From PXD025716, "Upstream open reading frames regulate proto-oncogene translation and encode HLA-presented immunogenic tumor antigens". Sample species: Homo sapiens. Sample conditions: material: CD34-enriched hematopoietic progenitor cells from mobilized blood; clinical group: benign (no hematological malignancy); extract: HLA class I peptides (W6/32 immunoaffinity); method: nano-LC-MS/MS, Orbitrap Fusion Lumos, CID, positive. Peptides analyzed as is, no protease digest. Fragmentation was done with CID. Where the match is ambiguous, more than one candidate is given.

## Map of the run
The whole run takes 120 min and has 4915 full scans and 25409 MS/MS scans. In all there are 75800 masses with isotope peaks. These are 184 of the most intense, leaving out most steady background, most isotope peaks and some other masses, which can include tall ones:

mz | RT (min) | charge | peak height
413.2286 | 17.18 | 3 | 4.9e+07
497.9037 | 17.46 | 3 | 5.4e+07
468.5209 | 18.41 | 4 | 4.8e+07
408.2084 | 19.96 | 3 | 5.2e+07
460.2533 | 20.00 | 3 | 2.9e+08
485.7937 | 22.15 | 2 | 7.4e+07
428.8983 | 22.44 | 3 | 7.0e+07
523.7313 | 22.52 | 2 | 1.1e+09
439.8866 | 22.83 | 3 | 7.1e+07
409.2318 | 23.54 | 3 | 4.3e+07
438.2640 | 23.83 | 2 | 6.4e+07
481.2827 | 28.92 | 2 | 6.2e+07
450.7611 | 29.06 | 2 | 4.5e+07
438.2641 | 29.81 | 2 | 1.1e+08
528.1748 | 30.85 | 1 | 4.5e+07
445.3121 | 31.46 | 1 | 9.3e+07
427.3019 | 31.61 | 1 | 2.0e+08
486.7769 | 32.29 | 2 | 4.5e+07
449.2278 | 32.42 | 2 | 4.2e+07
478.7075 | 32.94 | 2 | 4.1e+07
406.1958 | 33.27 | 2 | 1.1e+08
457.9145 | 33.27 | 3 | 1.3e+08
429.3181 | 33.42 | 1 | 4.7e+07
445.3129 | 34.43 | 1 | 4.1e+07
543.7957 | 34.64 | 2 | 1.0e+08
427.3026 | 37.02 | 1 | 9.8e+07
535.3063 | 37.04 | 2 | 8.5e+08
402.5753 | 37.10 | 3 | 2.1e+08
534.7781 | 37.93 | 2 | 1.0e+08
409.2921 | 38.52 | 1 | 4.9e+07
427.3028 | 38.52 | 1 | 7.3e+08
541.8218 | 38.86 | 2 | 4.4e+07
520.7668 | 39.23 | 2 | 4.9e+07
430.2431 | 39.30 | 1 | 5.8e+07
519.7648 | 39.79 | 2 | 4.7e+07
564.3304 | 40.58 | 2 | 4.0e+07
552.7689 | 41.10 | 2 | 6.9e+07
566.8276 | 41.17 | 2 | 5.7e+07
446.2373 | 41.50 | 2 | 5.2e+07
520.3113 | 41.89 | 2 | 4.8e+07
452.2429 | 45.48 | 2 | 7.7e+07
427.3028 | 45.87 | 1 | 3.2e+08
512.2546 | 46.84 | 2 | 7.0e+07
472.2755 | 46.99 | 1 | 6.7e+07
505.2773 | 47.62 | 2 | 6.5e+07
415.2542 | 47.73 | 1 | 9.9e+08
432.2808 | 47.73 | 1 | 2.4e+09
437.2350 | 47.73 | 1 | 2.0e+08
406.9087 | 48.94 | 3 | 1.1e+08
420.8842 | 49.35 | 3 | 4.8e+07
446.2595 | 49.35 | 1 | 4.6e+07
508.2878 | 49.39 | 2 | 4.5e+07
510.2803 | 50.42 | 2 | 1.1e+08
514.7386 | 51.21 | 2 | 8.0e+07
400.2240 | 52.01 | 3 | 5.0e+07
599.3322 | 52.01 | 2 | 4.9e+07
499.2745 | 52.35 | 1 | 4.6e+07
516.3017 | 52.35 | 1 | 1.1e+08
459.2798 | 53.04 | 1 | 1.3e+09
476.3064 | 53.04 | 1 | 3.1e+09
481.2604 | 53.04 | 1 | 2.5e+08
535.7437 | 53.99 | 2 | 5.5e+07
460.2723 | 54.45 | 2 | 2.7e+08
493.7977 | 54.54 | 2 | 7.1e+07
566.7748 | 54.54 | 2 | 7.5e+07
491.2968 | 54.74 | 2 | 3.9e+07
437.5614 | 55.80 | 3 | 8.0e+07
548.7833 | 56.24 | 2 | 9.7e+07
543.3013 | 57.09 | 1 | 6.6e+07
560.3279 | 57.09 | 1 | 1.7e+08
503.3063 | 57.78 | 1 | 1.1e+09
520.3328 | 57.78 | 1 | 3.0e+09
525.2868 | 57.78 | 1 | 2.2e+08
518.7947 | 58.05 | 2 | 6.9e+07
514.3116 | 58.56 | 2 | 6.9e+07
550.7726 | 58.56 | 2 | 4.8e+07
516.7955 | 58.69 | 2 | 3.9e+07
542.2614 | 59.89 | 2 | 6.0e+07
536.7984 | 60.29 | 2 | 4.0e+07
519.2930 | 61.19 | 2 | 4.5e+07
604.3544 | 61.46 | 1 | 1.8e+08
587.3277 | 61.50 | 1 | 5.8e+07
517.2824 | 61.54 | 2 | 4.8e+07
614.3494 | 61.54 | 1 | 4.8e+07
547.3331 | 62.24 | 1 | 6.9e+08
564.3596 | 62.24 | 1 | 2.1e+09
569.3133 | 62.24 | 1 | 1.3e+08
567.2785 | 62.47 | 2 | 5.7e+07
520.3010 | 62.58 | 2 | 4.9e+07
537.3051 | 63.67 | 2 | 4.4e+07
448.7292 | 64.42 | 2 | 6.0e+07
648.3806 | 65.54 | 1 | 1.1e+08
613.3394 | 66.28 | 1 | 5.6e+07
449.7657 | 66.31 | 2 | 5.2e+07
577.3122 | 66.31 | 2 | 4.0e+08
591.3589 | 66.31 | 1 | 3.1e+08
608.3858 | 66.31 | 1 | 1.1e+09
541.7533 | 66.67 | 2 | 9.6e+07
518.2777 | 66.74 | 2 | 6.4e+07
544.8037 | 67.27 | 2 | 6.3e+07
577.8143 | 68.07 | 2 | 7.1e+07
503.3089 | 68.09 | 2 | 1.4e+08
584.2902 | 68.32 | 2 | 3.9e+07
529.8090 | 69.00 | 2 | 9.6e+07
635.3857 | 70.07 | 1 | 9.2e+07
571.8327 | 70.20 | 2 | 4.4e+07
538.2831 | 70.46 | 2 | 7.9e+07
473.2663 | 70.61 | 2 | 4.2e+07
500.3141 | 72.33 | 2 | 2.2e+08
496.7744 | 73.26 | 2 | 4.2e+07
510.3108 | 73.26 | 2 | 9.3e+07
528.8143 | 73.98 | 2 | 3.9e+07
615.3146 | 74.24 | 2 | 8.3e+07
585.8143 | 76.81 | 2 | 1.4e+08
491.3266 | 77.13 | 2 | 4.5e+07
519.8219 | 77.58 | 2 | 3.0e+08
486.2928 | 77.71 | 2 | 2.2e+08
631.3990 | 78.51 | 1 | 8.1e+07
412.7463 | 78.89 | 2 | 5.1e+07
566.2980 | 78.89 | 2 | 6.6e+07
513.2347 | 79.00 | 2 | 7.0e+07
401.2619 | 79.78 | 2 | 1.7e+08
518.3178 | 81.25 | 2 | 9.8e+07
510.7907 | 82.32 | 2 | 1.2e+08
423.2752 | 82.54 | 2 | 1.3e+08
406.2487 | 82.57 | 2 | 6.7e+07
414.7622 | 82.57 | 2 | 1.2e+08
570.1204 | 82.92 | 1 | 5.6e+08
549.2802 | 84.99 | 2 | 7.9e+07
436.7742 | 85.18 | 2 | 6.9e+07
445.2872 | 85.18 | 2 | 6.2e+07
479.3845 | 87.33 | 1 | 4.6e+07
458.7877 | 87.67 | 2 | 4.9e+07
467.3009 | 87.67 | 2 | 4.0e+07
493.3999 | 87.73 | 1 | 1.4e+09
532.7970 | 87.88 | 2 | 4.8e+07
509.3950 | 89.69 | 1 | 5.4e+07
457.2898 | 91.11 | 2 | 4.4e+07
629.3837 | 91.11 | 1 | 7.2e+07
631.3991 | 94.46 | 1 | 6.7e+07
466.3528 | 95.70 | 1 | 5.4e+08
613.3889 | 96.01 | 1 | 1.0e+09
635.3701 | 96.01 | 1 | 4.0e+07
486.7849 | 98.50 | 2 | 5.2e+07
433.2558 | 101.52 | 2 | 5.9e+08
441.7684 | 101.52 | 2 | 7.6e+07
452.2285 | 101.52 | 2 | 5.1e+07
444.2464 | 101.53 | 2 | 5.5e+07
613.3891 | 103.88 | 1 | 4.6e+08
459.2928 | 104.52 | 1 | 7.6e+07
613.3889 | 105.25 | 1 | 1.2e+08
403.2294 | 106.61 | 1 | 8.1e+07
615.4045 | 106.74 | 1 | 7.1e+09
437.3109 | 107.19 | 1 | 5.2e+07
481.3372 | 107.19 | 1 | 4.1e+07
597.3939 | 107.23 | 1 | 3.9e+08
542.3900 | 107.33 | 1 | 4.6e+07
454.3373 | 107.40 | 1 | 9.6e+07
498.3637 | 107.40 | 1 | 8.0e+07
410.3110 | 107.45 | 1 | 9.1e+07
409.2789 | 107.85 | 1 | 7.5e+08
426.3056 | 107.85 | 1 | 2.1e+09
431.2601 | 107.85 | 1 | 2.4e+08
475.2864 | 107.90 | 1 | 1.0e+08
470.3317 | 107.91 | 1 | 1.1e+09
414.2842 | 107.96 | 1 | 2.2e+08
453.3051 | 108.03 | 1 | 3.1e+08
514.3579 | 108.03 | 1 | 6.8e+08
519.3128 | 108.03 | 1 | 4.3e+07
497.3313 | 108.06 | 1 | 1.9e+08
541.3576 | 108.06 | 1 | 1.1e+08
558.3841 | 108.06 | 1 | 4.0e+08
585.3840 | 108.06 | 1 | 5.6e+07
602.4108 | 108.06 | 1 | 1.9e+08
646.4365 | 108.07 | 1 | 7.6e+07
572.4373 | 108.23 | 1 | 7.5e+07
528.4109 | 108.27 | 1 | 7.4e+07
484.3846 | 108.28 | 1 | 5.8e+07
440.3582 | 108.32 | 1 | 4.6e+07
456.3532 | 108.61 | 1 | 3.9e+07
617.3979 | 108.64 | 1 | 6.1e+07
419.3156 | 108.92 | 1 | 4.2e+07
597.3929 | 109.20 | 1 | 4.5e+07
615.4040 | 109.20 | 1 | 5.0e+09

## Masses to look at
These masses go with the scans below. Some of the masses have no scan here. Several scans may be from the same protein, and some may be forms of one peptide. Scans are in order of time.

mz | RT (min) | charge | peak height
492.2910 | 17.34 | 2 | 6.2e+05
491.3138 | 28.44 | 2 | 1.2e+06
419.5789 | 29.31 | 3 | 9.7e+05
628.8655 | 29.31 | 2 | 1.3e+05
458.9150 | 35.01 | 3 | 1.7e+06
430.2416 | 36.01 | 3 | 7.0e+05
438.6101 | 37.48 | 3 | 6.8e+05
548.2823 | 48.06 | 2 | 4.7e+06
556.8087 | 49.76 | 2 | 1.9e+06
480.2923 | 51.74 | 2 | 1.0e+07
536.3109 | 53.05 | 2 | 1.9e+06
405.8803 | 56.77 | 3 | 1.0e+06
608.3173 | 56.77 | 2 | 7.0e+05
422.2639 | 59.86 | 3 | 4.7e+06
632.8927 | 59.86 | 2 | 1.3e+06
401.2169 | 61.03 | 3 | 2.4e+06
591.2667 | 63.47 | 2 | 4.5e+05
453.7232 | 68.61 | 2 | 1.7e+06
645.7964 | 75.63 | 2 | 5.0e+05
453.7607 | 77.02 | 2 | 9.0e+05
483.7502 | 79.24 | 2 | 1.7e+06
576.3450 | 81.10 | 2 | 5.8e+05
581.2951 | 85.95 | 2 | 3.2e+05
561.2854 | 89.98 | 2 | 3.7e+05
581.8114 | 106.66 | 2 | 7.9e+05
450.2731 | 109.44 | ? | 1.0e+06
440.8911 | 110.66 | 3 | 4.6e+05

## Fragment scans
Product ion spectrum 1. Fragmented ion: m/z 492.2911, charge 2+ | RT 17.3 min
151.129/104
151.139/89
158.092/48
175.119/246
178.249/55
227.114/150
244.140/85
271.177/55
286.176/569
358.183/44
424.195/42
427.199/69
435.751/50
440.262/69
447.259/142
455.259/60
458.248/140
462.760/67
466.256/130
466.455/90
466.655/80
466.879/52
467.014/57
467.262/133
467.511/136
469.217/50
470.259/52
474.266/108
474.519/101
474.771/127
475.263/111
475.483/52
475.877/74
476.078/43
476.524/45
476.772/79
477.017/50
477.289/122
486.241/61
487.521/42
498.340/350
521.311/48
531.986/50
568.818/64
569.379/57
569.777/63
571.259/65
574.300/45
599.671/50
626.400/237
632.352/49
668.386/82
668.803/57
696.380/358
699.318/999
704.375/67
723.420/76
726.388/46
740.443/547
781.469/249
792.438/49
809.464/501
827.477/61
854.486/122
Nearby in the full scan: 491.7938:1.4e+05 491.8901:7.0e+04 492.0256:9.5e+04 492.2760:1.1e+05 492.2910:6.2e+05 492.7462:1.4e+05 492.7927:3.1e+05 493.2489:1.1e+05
Best hit: SRNGAPLLR
Certainty: 0.99
Peak labels: y1-NH3 158.092; y1 175.119; b2-NH3 227.114; b2 244.140; y2-NH3 271.177; b3 358.183; y8-NH3²⁺ 440.262; a5 458.248; b5-NH3 469.217; b5 486.241; y4 498.340; y5 569.379; y6 626.400; a7 668.386; b7 696.380; y7-NH3 723.420; y7 740.443; a8 781.469; b8-NH3 792.438; b8 809.464

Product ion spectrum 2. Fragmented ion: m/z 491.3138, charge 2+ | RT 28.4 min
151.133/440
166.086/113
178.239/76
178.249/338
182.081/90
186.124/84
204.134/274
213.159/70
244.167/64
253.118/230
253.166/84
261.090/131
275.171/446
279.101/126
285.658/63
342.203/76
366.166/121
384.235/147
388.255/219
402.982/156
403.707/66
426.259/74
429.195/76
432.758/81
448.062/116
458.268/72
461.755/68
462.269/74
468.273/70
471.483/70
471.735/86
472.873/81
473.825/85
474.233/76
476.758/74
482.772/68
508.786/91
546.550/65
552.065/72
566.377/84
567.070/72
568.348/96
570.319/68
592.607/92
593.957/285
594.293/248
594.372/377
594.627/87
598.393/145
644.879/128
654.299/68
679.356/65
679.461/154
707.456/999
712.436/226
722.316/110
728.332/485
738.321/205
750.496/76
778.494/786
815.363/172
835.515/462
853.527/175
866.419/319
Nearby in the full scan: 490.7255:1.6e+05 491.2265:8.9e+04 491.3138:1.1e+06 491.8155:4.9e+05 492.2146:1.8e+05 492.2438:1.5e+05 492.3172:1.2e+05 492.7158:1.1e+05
Best hit: LRNPLIAGK
Certainty: 0.99
Peak labels: y2-H2O 186.124; y2 204.134; b2-NH3 253.166; y3 275.171; b3 384.235; y4 388.255; y8-NH3²⁺ 426.259; a5 566.377; b5 594.372; y6 598.393; a6 679.461; b6 707.456; y7 712.436; a7 750.496; b7 778.494; b8 835.515

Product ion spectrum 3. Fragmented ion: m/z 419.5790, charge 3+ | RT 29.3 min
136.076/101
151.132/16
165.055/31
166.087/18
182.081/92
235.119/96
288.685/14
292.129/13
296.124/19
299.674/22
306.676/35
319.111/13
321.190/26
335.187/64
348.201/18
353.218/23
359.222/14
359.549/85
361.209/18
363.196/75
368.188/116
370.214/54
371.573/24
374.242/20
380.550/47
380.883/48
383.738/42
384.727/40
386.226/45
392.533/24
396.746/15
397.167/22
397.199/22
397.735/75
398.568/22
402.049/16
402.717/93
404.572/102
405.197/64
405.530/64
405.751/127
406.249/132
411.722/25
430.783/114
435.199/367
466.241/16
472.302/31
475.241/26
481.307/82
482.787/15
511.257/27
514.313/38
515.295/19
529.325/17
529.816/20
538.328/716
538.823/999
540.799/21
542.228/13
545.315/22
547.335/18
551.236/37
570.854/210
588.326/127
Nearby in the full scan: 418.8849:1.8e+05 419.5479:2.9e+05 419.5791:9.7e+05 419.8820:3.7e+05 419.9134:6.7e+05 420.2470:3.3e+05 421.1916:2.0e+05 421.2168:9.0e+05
Best hit: RRAIHLITNY
Certainty: 0.90
Peak labels: imm(Y) 136.076; y1 182.081; y2 296.124; b6²⁺ 374.242; y3 397.167; b7²⁺ 430.783; b8-H2O²⁺ 472.302; b8²⁺ 481.307; b9-H2O²⁺ 529.325; b9-NH3²⁺ 529.816; b9²⁺ 538.328

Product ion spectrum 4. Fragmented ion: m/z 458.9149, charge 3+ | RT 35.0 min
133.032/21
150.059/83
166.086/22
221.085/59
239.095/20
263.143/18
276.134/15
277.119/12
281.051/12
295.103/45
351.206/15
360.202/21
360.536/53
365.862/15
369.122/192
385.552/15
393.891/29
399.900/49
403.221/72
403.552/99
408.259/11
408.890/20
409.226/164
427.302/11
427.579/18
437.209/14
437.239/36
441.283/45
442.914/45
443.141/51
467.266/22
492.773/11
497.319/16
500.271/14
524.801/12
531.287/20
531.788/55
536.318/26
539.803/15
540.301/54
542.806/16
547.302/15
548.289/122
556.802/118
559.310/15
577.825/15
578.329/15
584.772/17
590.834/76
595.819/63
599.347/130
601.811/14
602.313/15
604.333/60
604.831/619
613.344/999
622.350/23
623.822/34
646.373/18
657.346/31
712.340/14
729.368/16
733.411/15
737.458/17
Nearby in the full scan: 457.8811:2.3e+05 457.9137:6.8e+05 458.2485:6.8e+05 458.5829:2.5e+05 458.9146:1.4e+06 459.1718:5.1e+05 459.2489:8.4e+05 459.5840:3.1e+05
Best hit: KRWEEVRGALM
Certainty: 0.99
Peak labels: y1 150.059; y2 263.143; b7²⁺ 492.773; y5 547.302; b9-NH3²⁺ 548.289; b9²⁺ 556.802; b10-NH3²⁺ 604.831; b10²⁺ 613.344; y10²⁺ 623.822; y6 646.373; b5-NH3 712.340; b5 729.368

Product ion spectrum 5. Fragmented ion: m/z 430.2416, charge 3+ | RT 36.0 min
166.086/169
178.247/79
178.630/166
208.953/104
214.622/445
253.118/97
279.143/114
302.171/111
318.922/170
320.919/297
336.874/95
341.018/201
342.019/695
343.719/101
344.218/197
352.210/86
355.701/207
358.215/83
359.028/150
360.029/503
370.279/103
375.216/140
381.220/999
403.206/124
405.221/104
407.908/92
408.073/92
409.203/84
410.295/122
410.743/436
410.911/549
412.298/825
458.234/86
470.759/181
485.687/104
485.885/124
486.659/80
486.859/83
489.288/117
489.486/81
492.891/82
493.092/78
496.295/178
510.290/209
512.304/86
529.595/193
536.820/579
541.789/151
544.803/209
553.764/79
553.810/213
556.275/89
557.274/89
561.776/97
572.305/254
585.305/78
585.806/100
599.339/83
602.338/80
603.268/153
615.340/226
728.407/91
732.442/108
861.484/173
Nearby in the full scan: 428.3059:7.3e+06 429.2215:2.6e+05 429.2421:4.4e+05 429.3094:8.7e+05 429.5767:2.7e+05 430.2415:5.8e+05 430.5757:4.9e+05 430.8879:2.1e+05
Best hit: RRDEIRPLSF
Certainty: 0.90
Peak labels: y1 166.086; b3²⁺ 214.622; y2 253.118; b4²⁺ 279.143; y6-NH3²⁺ 358.215; b6-NH3²⁺ 405.221; b8-NH3²⁺ 510.290; b9-NH3²⁺ 553.810; b4 557.274; y6 732.442; y7 861.484

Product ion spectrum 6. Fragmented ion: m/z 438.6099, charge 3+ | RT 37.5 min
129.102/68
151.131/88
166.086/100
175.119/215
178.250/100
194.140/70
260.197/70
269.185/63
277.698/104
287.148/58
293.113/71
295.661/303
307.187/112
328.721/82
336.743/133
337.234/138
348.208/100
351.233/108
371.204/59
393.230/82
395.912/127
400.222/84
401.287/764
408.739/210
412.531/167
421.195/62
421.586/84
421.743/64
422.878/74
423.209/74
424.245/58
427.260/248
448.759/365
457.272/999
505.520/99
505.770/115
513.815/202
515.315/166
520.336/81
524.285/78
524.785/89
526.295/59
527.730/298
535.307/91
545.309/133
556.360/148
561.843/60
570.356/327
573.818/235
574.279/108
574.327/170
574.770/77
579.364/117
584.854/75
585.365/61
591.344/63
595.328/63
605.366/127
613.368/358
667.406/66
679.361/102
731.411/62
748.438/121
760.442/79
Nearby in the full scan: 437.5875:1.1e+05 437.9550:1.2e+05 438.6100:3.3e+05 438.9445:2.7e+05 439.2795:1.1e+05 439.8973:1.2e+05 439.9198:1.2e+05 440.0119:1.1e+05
Best hit: KRIRFPDILR
Certainty: 0.99
Peak labels: y1 175.119; b4-NH3²⁺ 269.185; b4²⁺ 277.698; y5²⁺ 307.187; b5²⁺ 351.233; y9³⁺ 395.912; y3 401.287; b7-NH3²⁺ 448.759; b7²⁺ 457.272; b8²⁺ 513.815; y8²⁺ 515.315; b9-NH3²⁺ 561.843; b9²⁺ 570.356; y9-NH3²⁺ 584.854; y5 613.368; y6 760.442

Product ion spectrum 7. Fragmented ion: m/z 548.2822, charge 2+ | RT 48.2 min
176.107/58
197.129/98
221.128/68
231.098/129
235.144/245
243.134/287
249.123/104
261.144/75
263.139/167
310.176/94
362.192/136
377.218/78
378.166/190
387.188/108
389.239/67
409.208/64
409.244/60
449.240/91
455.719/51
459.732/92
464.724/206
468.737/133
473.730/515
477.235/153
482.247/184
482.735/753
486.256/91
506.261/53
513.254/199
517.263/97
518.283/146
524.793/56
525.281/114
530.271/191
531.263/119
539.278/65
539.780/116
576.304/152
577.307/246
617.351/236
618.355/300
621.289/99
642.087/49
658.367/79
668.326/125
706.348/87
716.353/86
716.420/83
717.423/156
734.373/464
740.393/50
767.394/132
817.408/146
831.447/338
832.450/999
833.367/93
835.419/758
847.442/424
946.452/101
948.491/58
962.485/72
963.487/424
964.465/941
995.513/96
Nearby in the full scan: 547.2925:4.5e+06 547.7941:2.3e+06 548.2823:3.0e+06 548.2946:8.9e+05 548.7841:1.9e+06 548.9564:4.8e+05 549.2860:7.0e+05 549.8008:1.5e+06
Best hit: FTKEDLTEI
Certainty: 0.99
Peak labels: a2 221.128; TE internal 231.098; y2-H2O 243.134; b2 249.123; y2 261.144; y3 362.192; b3 377.218; b7-H2O²⁺ 409.208; b8-H2O²⁺ 473.730; b8²⁺ 482.735; KEDL internal 486.256; b4 506.261; parent-H2O²⁺ 539.278; b5 621.289; b6 734.373; b7-H2O 817.408; b7 835.419; y7 847.442; b8-H2O 946.452; y8 948.491; b8 964.465
Another precursor seems to contribute: VYDVVEEKL, 2+, precursor 547.29. Ions: b2 263.139; b3 378.166; y3 389.239; b4 477.235; y4 518.283; b5 576.304; y5 617.351; y6 716.420; y7 831.447; b8 962.485

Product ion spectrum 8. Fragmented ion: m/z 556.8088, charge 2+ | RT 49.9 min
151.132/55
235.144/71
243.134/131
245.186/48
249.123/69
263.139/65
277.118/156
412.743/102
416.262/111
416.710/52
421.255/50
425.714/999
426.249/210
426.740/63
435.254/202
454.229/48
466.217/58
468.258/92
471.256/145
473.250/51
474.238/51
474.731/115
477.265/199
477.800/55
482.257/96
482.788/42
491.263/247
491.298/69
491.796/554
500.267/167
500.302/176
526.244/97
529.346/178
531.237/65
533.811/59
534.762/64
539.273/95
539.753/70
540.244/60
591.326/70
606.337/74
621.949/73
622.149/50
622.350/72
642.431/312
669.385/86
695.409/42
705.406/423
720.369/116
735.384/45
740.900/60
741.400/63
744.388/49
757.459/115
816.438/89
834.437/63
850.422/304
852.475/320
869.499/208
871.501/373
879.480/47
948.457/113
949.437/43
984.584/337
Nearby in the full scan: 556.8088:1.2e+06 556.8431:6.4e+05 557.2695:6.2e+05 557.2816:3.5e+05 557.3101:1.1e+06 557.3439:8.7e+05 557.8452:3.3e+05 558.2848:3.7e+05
Best hit: SRKSFVFEL
Certainty: 0.95
Peak labels: y2-H2O 243.134; b7²⁺ 426.740; b8-H2O²⁺ 482.257; b8²⁺ 491.263; b5 606.337; b6 705.406; b7 852.475
Another precursor seems to contribute: KLNDLIQRL, 2+, precursor 556.84. Ions: y3 416.262; b4 471.256; y4 529.346; y5 642.431; y6 757.459; y7 871.501; y8 984.584

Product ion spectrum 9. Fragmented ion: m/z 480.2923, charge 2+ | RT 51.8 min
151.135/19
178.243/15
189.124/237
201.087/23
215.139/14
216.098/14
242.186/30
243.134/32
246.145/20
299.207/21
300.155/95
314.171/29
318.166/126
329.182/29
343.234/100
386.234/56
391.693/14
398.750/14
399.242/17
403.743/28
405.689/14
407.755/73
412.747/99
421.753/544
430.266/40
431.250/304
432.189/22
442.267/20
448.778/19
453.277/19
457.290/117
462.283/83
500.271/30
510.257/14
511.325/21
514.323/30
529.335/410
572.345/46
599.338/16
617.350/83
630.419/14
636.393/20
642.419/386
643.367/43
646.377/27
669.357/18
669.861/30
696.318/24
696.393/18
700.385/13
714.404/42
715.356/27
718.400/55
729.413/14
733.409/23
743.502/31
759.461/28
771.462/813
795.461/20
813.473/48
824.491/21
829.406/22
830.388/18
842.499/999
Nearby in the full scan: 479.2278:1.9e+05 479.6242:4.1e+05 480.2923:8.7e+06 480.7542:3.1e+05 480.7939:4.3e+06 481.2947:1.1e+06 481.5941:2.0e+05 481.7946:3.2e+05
Best hit: KLTSVLEAV
Certainty: 0.99
Peak labels: y2 189.124; EA internal 201.087; LT internal 215.139; b2 242.186; LE internal 243.134; y3-H2O 300.155; LEA internal 314.171; y3 318.166; b3 343.234; b7²⁺ 386.234; b8-H2O²⁺ 412.747; b8²⁺ 421.753; b4 430.266; y4 431.250; b5-H2O 511.325; b5 529.335; y6-H2O 599.338; y6 617.350; b6 642.419; y7-H2O 700.385; y7 718.400; b7 771.462; y8-H2O 813.473; b8-H2O 824.491; b8 842.499

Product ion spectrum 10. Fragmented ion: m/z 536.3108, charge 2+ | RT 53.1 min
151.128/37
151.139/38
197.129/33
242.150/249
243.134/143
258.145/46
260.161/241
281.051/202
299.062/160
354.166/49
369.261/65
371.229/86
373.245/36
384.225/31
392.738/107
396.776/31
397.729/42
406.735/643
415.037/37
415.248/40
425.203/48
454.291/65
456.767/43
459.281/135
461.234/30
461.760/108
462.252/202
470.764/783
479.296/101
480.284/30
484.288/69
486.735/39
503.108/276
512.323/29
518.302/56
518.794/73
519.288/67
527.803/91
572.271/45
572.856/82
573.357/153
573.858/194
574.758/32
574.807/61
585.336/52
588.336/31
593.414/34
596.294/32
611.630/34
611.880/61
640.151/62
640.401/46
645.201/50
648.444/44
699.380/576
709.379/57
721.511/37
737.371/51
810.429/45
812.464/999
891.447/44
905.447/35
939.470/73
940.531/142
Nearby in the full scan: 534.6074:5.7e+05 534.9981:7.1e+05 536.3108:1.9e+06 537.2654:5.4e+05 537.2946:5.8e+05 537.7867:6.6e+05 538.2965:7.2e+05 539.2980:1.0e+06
Best hit: RVLDTNIQL
Certainty: 0.99
Peak labels: y2-H2O 242.150; y2-NH3 243.134; y2 260.161; b3 369.261; y3 373.245; b7-H2O²⁺ 397.729; b7²⁺ 406.735; b8-H2O²⁺ 461.760; b8-NH3²⁺ 462.252; b8²⁺ 470.764; b4 484.288; parent-NH3²⁺ 527.803; b5 585.336; y5 588.336; b6 699.380; b7 812.464

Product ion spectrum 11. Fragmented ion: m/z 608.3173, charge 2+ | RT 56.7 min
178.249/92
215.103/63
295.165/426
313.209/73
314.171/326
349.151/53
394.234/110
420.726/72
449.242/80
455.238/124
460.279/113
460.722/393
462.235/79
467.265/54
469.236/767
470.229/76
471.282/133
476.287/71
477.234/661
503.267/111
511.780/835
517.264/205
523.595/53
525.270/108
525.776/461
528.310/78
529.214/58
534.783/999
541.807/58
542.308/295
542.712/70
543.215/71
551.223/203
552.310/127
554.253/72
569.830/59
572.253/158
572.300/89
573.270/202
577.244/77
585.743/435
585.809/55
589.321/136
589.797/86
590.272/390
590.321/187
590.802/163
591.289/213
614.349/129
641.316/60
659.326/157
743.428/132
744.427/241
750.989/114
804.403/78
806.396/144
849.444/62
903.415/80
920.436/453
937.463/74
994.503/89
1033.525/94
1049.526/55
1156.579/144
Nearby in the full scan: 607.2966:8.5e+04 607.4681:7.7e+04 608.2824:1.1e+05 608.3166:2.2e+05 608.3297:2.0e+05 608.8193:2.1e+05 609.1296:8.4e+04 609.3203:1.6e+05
Best hit: RRFESFNLF
Certainty: 0.99
Peak labels: b4²⁺ 295.165; b2 313.209; SFN internal 349.151; b3 460.279; b7-NH3²⁺ 460.722; SFNL internal 462.235; b7²⁺ 469.236; b8-NH3²⁺ 517.264; b8²⁺ 525.776; b4-NH3 572.300; b4 589.321; b5-NH3 659.326; b6-NH3 806.396; y7 903.415; b7-NH3 920.436; b7 937.463; b8-NH3 1033.525

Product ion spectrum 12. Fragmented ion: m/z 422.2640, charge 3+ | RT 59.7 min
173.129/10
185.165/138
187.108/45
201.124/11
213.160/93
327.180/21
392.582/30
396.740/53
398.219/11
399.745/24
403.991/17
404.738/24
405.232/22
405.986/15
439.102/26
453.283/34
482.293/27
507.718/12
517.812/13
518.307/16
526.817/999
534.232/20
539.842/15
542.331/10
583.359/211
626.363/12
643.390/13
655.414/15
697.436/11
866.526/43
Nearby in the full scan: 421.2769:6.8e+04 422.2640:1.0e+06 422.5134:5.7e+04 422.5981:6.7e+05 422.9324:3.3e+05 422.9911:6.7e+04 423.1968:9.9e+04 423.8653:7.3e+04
Best hit: VLFLHIKNLPA
Certainty: 0.99
Peak labels: a2 185.165; y2 187.108; b2 213.160; y7²⁺ 396.740; FLH internal 398.219; y8²⁺ 453.283; y9-NH3²⁺ 518.307; y9²⁺ 526.817; b9²⁺ 539.842; y5 542.331; y10²⁺ 583.359; y6 655.414

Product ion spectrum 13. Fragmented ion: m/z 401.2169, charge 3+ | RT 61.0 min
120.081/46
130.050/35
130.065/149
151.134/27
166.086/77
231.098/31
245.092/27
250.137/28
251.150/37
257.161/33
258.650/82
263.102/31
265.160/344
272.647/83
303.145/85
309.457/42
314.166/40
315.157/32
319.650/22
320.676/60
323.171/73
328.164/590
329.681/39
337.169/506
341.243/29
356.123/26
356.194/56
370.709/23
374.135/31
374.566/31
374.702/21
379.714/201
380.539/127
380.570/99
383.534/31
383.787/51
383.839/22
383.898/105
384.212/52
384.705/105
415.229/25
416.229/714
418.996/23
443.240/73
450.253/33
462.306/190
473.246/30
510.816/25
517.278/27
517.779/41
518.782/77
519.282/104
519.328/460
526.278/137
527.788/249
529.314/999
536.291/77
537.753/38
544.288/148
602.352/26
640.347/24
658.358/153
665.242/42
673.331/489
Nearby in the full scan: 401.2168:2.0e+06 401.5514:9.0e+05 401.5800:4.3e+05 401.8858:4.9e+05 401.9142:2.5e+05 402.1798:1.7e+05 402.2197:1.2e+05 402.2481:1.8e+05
Best hit: KQWTEILHF
Certainty: 0.99
Peak labels: b2-H2O²⁺ 120.081; y1 166.086; TE internal 231.098; LH internal 251.150; b2 257.161; y4²⁺ 265.160; b4²⁺ 272.647; y2 303.145; y5-H2O²⁺ 320.676; b5-H2O²⁺ 328.164; y5²⁺ 329.681; b5²⁺ 337.169; b6-H2O²⁺ 384.705; y3 416.229; b3 443.240; b7²⁺ 450.253; y7²⁺ 473.246; b8²⁺ 518.782; b4-H2O 526.278; y4 529.314; b4 544.288; y5-H2O 640.347; y5 658.358; b5 673.331

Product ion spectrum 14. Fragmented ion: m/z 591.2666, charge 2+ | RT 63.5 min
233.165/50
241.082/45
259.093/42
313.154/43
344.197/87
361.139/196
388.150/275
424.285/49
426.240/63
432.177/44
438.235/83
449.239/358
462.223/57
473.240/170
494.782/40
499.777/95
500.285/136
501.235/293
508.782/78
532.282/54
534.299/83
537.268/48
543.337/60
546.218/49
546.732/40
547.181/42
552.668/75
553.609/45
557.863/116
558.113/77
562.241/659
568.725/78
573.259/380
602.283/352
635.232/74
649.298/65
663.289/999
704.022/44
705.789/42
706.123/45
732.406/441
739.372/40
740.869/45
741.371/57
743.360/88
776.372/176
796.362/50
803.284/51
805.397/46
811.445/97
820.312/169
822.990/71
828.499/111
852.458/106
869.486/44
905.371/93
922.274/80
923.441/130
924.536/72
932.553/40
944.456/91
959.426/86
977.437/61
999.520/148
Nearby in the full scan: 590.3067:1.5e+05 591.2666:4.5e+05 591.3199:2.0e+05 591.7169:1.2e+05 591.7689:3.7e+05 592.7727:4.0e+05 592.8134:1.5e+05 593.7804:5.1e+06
Best hit: EEFLTGHYW
Certainty: 0.99
Peak labels: b2-H2O 241.082; b2 259.093; b3-H2O 388.150; y7²⁺ 462.223; b4-H2O 501.235; y4 562.241; b5-H2O 602.283; y5 663.289; y6 776.372; b7-H2O 796.362; y7 923.441; b8-H2O 959.426; b8 977.437

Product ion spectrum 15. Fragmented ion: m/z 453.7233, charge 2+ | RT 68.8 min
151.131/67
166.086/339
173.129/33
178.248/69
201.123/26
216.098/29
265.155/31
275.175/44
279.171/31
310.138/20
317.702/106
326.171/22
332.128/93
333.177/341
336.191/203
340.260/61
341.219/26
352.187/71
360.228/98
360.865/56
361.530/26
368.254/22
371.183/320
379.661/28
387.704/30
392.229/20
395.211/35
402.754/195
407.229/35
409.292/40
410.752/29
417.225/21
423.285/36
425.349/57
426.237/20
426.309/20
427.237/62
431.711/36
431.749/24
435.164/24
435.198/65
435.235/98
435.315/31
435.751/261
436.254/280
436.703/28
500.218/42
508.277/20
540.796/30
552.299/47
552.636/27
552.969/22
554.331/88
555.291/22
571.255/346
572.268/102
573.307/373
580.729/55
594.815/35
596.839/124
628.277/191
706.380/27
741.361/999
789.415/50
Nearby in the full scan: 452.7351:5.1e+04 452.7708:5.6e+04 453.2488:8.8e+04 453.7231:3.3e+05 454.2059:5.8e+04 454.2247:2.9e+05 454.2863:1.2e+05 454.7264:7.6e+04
Best hit: MEAPAAGLF
Certainty: 0.99
Peak labels: y1 166.086; y2 279.171; b3 332.128; y3 336.191; y4 407.229; b5 500.218; b6 571.255; b7 628.277; b8 741.361

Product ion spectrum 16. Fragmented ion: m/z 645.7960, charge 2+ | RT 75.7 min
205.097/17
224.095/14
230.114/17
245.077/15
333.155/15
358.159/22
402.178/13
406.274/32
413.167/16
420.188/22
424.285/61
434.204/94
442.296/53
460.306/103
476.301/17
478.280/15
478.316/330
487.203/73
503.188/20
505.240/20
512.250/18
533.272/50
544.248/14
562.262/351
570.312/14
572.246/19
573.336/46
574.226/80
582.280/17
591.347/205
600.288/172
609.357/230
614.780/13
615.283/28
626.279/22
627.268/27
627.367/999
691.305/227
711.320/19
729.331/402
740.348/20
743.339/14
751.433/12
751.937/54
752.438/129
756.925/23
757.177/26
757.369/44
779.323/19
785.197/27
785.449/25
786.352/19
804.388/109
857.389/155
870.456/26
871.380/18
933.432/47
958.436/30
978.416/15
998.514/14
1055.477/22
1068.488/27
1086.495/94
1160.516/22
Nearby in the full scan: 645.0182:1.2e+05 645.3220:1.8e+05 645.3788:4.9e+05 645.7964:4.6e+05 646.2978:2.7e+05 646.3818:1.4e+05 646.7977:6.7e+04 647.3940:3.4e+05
Best hit: DEIELEGATQW
Certainty: 0.99
Peak labels: y1 205.097; GAT internal 230.114; b2 245.077; y2 333.155; b3 358.159; y3 434.204; b4 487.203; y4 505.240; y5-H2O 544.248; y5 562.262; b5-H2O 582.280; b5 600.288; y6 691.305; b6-H2O 711.320; b6 729.331; b7 786.352; y7 804.388; b8 857.389; y8 933.432; b9 958.436; b10-H2O 1068.488; b10 1086.495

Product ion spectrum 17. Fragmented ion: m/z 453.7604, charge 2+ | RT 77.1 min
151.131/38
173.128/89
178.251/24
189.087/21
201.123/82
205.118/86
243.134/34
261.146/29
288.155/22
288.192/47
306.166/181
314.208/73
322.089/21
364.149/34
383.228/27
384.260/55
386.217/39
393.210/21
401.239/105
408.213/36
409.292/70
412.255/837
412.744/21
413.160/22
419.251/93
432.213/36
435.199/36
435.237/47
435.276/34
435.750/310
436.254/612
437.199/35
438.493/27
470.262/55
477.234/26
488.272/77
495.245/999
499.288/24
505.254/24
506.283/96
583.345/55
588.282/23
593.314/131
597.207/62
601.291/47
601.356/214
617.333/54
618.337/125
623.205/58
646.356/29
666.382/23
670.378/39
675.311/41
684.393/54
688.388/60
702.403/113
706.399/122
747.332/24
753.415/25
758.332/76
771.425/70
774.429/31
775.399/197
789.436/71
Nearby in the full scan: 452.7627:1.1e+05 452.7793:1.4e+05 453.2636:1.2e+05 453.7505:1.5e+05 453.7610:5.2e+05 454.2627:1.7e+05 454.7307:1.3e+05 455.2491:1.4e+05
Best hit: SILSSLTSV
Certainty: 0.99
Peak labels: a2 173.128; b2 201.123; y2 205.118; y3-H2O 288.155; y3 306.166; b3 314.208; b4-H2O 383.228; b4 401.239; y4 419.251; b5-H2O 470.262; b5 488.272; y5 506.283; b6-H2O 583.345; y6 593.314; b6 601.356; b7-H2O 684.393; y7-H2O 688.388; b7 702.403; y7 706.399; b8-H2O 771.425; b8 789.436
Another precursor seems to contribute: ALAGVSFEI, 2+, precursor 453.75. Ions: y2 261.146; y3 408.213; b5 412.255; y4 495.245; b6 499.288; b7 646.356; b8 775.399

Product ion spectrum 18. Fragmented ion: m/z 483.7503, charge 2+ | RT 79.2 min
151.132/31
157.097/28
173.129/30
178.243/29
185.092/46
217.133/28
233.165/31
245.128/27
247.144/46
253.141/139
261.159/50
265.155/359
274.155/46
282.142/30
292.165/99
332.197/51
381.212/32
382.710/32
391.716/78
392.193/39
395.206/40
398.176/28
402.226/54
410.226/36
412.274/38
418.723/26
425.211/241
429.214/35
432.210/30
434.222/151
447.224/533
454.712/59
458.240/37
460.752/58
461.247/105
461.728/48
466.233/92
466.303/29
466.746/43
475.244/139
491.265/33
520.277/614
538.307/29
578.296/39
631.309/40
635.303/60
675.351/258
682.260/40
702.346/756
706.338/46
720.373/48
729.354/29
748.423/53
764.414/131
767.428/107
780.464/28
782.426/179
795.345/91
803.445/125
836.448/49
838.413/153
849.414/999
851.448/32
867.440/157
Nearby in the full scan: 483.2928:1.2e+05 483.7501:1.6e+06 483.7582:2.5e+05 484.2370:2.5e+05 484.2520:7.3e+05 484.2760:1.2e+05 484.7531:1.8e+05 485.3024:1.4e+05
Best hit: FLADPSAFV
Certainty: 0.99
Peak labels: PS-CO internal 157.097; PS internal 185.092; a2 233.165; y2-H2O 247.144; b2 261.159; y2 265.155; b3 332.197; b4-H2O 429.214; b4 447.224; y5 520.277; b6 631.309; y6 635.303; b7 702.346; y7 706.338; b8 849.414

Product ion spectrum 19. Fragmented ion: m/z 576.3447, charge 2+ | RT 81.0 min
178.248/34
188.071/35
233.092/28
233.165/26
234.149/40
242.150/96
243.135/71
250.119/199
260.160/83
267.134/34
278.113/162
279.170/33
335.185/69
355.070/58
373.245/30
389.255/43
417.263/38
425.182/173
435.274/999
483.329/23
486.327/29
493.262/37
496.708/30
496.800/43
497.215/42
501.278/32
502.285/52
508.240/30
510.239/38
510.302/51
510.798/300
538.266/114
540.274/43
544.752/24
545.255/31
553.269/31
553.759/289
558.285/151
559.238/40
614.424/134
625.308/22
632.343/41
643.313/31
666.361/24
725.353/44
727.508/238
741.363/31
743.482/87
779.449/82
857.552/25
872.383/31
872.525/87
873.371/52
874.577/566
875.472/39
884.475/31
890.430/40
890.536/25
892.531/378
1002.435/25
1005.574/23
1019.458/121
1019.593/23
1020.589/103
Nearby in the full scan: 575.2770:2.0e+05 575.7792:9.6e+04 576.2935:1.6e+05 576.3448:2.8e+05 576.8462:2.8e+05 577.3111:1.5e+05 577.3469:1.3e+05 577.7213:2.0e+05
Best hit: NYFLKIIQL
Certainty: 0.99
Peak labels: y2-H2O 242.150; y2-NH3 243.135; a2 250.119; y2 260.160; b2 278.113; y3 373.245; FLK internal 389.255; b3 425.182; KIIQ internal 483.329; y4 486.327; b8-NH3²⁺ 502.285; b8²⁺ 510.798; b4 538.266; y5 614.424; b5 666.361; y6 727.508; b6 779.449; y7-NH3 857.552; y7 874.577; b7 892.531; b8 1020.589

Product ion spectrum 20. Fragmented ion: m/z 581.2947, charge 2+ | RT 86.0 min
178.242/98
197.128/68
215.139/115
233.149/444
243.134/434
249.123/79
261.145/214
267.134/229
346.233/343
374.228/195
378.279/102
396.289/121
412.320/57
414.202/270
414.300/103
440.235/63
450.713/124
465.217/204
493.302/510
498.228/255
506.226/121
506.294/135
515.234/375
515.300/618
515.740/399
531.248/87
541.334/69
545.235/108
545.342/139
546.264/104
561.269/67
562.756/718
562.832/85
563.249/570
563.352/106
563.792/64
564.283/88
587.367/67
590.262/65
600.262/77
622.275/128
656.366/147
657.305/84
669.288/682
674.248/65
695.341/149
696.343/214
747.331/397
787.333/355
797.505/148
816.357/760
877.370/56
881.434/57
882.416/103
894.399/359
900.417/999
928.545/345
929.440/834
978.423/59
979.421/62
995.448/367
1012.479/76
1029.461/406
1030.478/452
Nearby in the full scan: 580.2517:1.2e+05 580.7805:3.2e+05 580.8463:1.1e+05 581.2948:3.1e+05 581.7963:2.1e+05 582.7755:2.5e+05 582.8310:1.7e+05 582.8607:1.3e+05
Best hit: VYDQYFITL
Certainty: 0.99
Peak labels: y2-H2O 215.139; y2 233.149; y3 346.233; y4 493.302; b4 506.226; y5 656.366; b5 669.288; b6 816.357; y7-H2O 881.434; y7-NH3 882.416; b7 929.440; b8-H2O 1012.479
Another precursor seems to contribute: QEVENFFTF, 2+, precursor 580.77. Ions: y2 267.134; y3 414.202; y4 561.269; b5 600.262; b6 747.331; b7 894.399; b8 995.448

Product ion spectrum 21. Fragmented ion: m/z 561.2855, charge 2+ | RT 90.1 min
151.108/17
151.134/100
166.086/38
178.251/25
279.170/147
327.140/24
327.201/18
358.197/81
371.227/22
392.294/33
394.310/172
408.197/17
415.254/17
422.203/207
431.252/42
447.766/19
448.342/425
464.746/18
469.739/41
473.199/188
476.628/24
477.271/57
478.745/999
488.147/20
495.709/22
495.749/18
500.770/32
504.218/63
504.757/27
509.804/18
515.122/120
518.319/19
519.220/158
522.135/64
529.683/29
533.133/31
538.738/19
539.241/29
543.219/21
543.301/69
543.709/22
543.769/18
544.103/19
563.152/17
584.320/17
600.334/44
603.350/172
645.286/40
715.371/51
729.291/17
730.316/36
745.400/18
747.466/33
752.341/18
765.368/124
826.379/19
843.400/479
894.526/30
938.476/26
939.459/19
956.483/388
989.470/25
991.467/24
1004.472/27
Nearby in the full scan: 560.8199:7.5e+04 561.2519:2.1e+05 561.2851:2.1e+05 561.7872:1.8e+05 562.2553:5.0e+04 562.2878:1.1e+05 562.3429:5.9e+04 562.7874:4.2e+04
Best hit: QEGGFPNILF
Certainty: 0.90
Peak labels: y1 166.086; y2 279.170; b5 519.220; y5 603.350; b7 730.316; b8-NH3 826.379; b8 843.400; b9-H2O 938.476; b9-NH3 939.459; b9 956.483

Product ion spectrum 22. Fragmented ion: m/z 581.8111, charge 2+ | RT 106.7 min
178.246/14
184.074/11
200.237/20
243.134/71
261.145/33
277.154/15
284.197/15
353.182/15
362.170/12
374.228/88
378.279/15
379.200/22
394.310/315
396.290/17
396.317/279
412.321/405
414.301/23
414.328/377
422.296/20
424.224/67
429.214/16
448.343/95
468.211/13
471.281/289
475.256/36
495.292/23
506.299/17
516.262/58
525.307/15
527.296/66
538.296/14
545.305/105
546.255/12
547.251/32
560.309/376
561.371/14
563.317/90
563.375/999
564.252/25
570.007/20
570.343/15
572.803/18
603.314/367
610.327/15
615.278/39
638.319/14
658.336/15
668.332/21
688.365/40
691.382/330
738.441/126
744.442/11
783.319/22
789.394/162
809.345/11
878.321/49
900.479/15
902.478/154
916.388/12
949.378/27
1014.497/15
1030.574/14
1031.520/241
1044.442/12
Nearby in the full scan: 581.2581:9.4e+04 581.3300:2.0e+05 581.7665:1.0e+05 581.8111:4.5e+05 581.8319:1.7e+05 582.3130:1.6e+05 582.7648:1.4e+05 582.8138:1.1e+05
Best hit: VFDLQWLEL
Certainty: 0.99
Peak labels: y2-H2O 243.134; y2 261.145; b3 362.170; y3 374.228; WLE internal 429.214; b4 475.256; y4 560.309; parent-H2O²⁺ 572.803; b5 603.314; y5 688.365; b6 789.394; b7 902.478; b8-NH3 1014.497; b8 1031.520

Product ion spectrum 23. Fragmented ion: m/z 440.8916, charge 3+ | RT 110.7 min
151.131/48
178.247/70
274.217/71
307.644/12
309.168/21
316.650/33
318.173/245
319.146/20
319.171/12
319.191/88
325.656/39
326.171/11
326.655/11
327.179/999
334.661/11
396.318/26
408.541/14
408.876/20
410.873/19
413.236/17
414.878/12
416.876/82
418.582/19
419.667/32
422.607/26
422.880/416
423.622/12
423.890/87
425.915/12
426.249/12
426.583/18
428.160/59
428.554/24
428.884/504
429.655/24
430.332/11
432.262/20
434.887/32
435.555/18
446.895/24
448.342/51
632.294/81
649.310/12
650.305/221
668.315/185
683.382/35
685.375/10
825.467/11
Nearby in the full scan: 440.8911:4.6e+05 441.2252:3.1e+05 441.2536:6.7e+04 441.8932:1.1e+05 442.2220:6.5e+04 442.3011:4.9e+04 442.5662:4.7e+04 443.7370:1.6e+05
Best hit: unassigned

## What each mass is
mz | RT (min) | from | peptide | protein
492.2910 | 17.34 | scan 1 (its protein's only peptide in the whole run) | SRNGAPLLR | BRD1 (rests on one peptide)
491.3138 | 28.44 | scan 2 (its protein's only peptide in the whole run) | LRNPLIAGK | SNRPD2 (rests on one peptide)
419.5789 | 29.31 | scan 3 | RRAIHLITNY | IRAK3
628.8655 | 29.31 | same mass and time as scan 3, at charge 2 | RRAIHLITNY | IRAK3
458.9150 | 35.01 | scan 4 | KRWEEVRGALM | TBXAS1
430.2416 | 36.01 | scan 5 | RRDEIRPLSF | PPM1M
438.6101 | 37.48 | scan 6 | KRIRFPDILR | RNF139
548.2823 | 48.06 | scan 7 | FTKEDLTEI | RPLP0P6 (or a close relative)
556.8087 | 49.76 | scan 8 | SRKSFVFEL | CCDC88C
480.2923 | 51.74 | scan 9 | KLTSVLEAV | ATP8B2
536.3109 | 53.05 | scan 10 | RVLDTNIQL | PPM1M
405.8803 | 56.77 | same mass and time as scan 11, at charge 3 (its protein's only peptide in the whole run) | RRFESFNLF | CAMKMT (rests on one peptide)
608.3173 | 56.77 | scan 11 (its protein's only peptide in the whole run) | RRFESFNLF | CAMKMT (rests on one peptide)
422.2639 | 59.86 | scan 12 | VLFLHIKNLPA | FCN1
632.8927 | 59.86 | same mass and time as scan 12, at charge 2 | VLFLHIKNLPA | FCN1
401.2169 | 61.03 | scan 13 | KQWTEILHF | PRPF19
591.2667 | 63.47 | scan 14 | EEFLTGHYW | PPM1M
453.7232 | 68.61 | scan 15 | MEAPAAGLF | RPN1
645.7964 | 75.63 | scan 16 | DEIELEGATQW | VCAN
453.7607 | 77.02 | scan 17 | SILSSLTSV | RPRD2
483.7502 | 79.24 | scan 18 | FLADPSAFV | RPLP0P6 (or a close relative)
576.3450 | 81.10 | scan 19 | NYFLKIIQL | RPLP0P6 (or a close relative)
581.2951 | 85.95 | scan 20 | VYDQYFITL | ATP8B2
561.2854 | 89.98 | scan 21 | QEGGFPNILF | IRAK3
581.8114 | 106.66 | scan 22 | VFDLQWLEL | CCDC88C
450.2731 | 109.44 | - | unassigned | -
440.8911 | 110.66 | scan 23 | unassigned | -

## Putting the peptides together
- Scans 3 and 21: 2 peptides of Interleukin-1 receptor-associated kinase 3 (IRAK3, Q9Y616). These scans cover residues 96-105 and 117-126 of its 596 residues.
- Scans 5, 10 and 14: 3 peptides of Protein phosphatase 1M (PPM1M, Q96MI6). These scans cover residues 113-121, 242-251 and 345-353 of its 459 residues.
- Scans 7, 18 and 19: 3 peptides of Putative ribosomal protein uL10-like (RPLP0P6, Q8NHW5). These scans cover residues 12-20, 90-98 and 268-276 of its 317 residues. Each could also come from a close relative.
- Scans 8 and 22: 2 peptides of Protein Daple (CCDC88C, Q9P219). These scans cover residues 169-177 and 449-457 of its 2028 residues.
- Scans 9 and 20: 2 peptides of Phospholipid-transporting ATPase ID (ATP8B2, P98198). These scans cover residues 760-768 and 919-927 of its 1209 residues.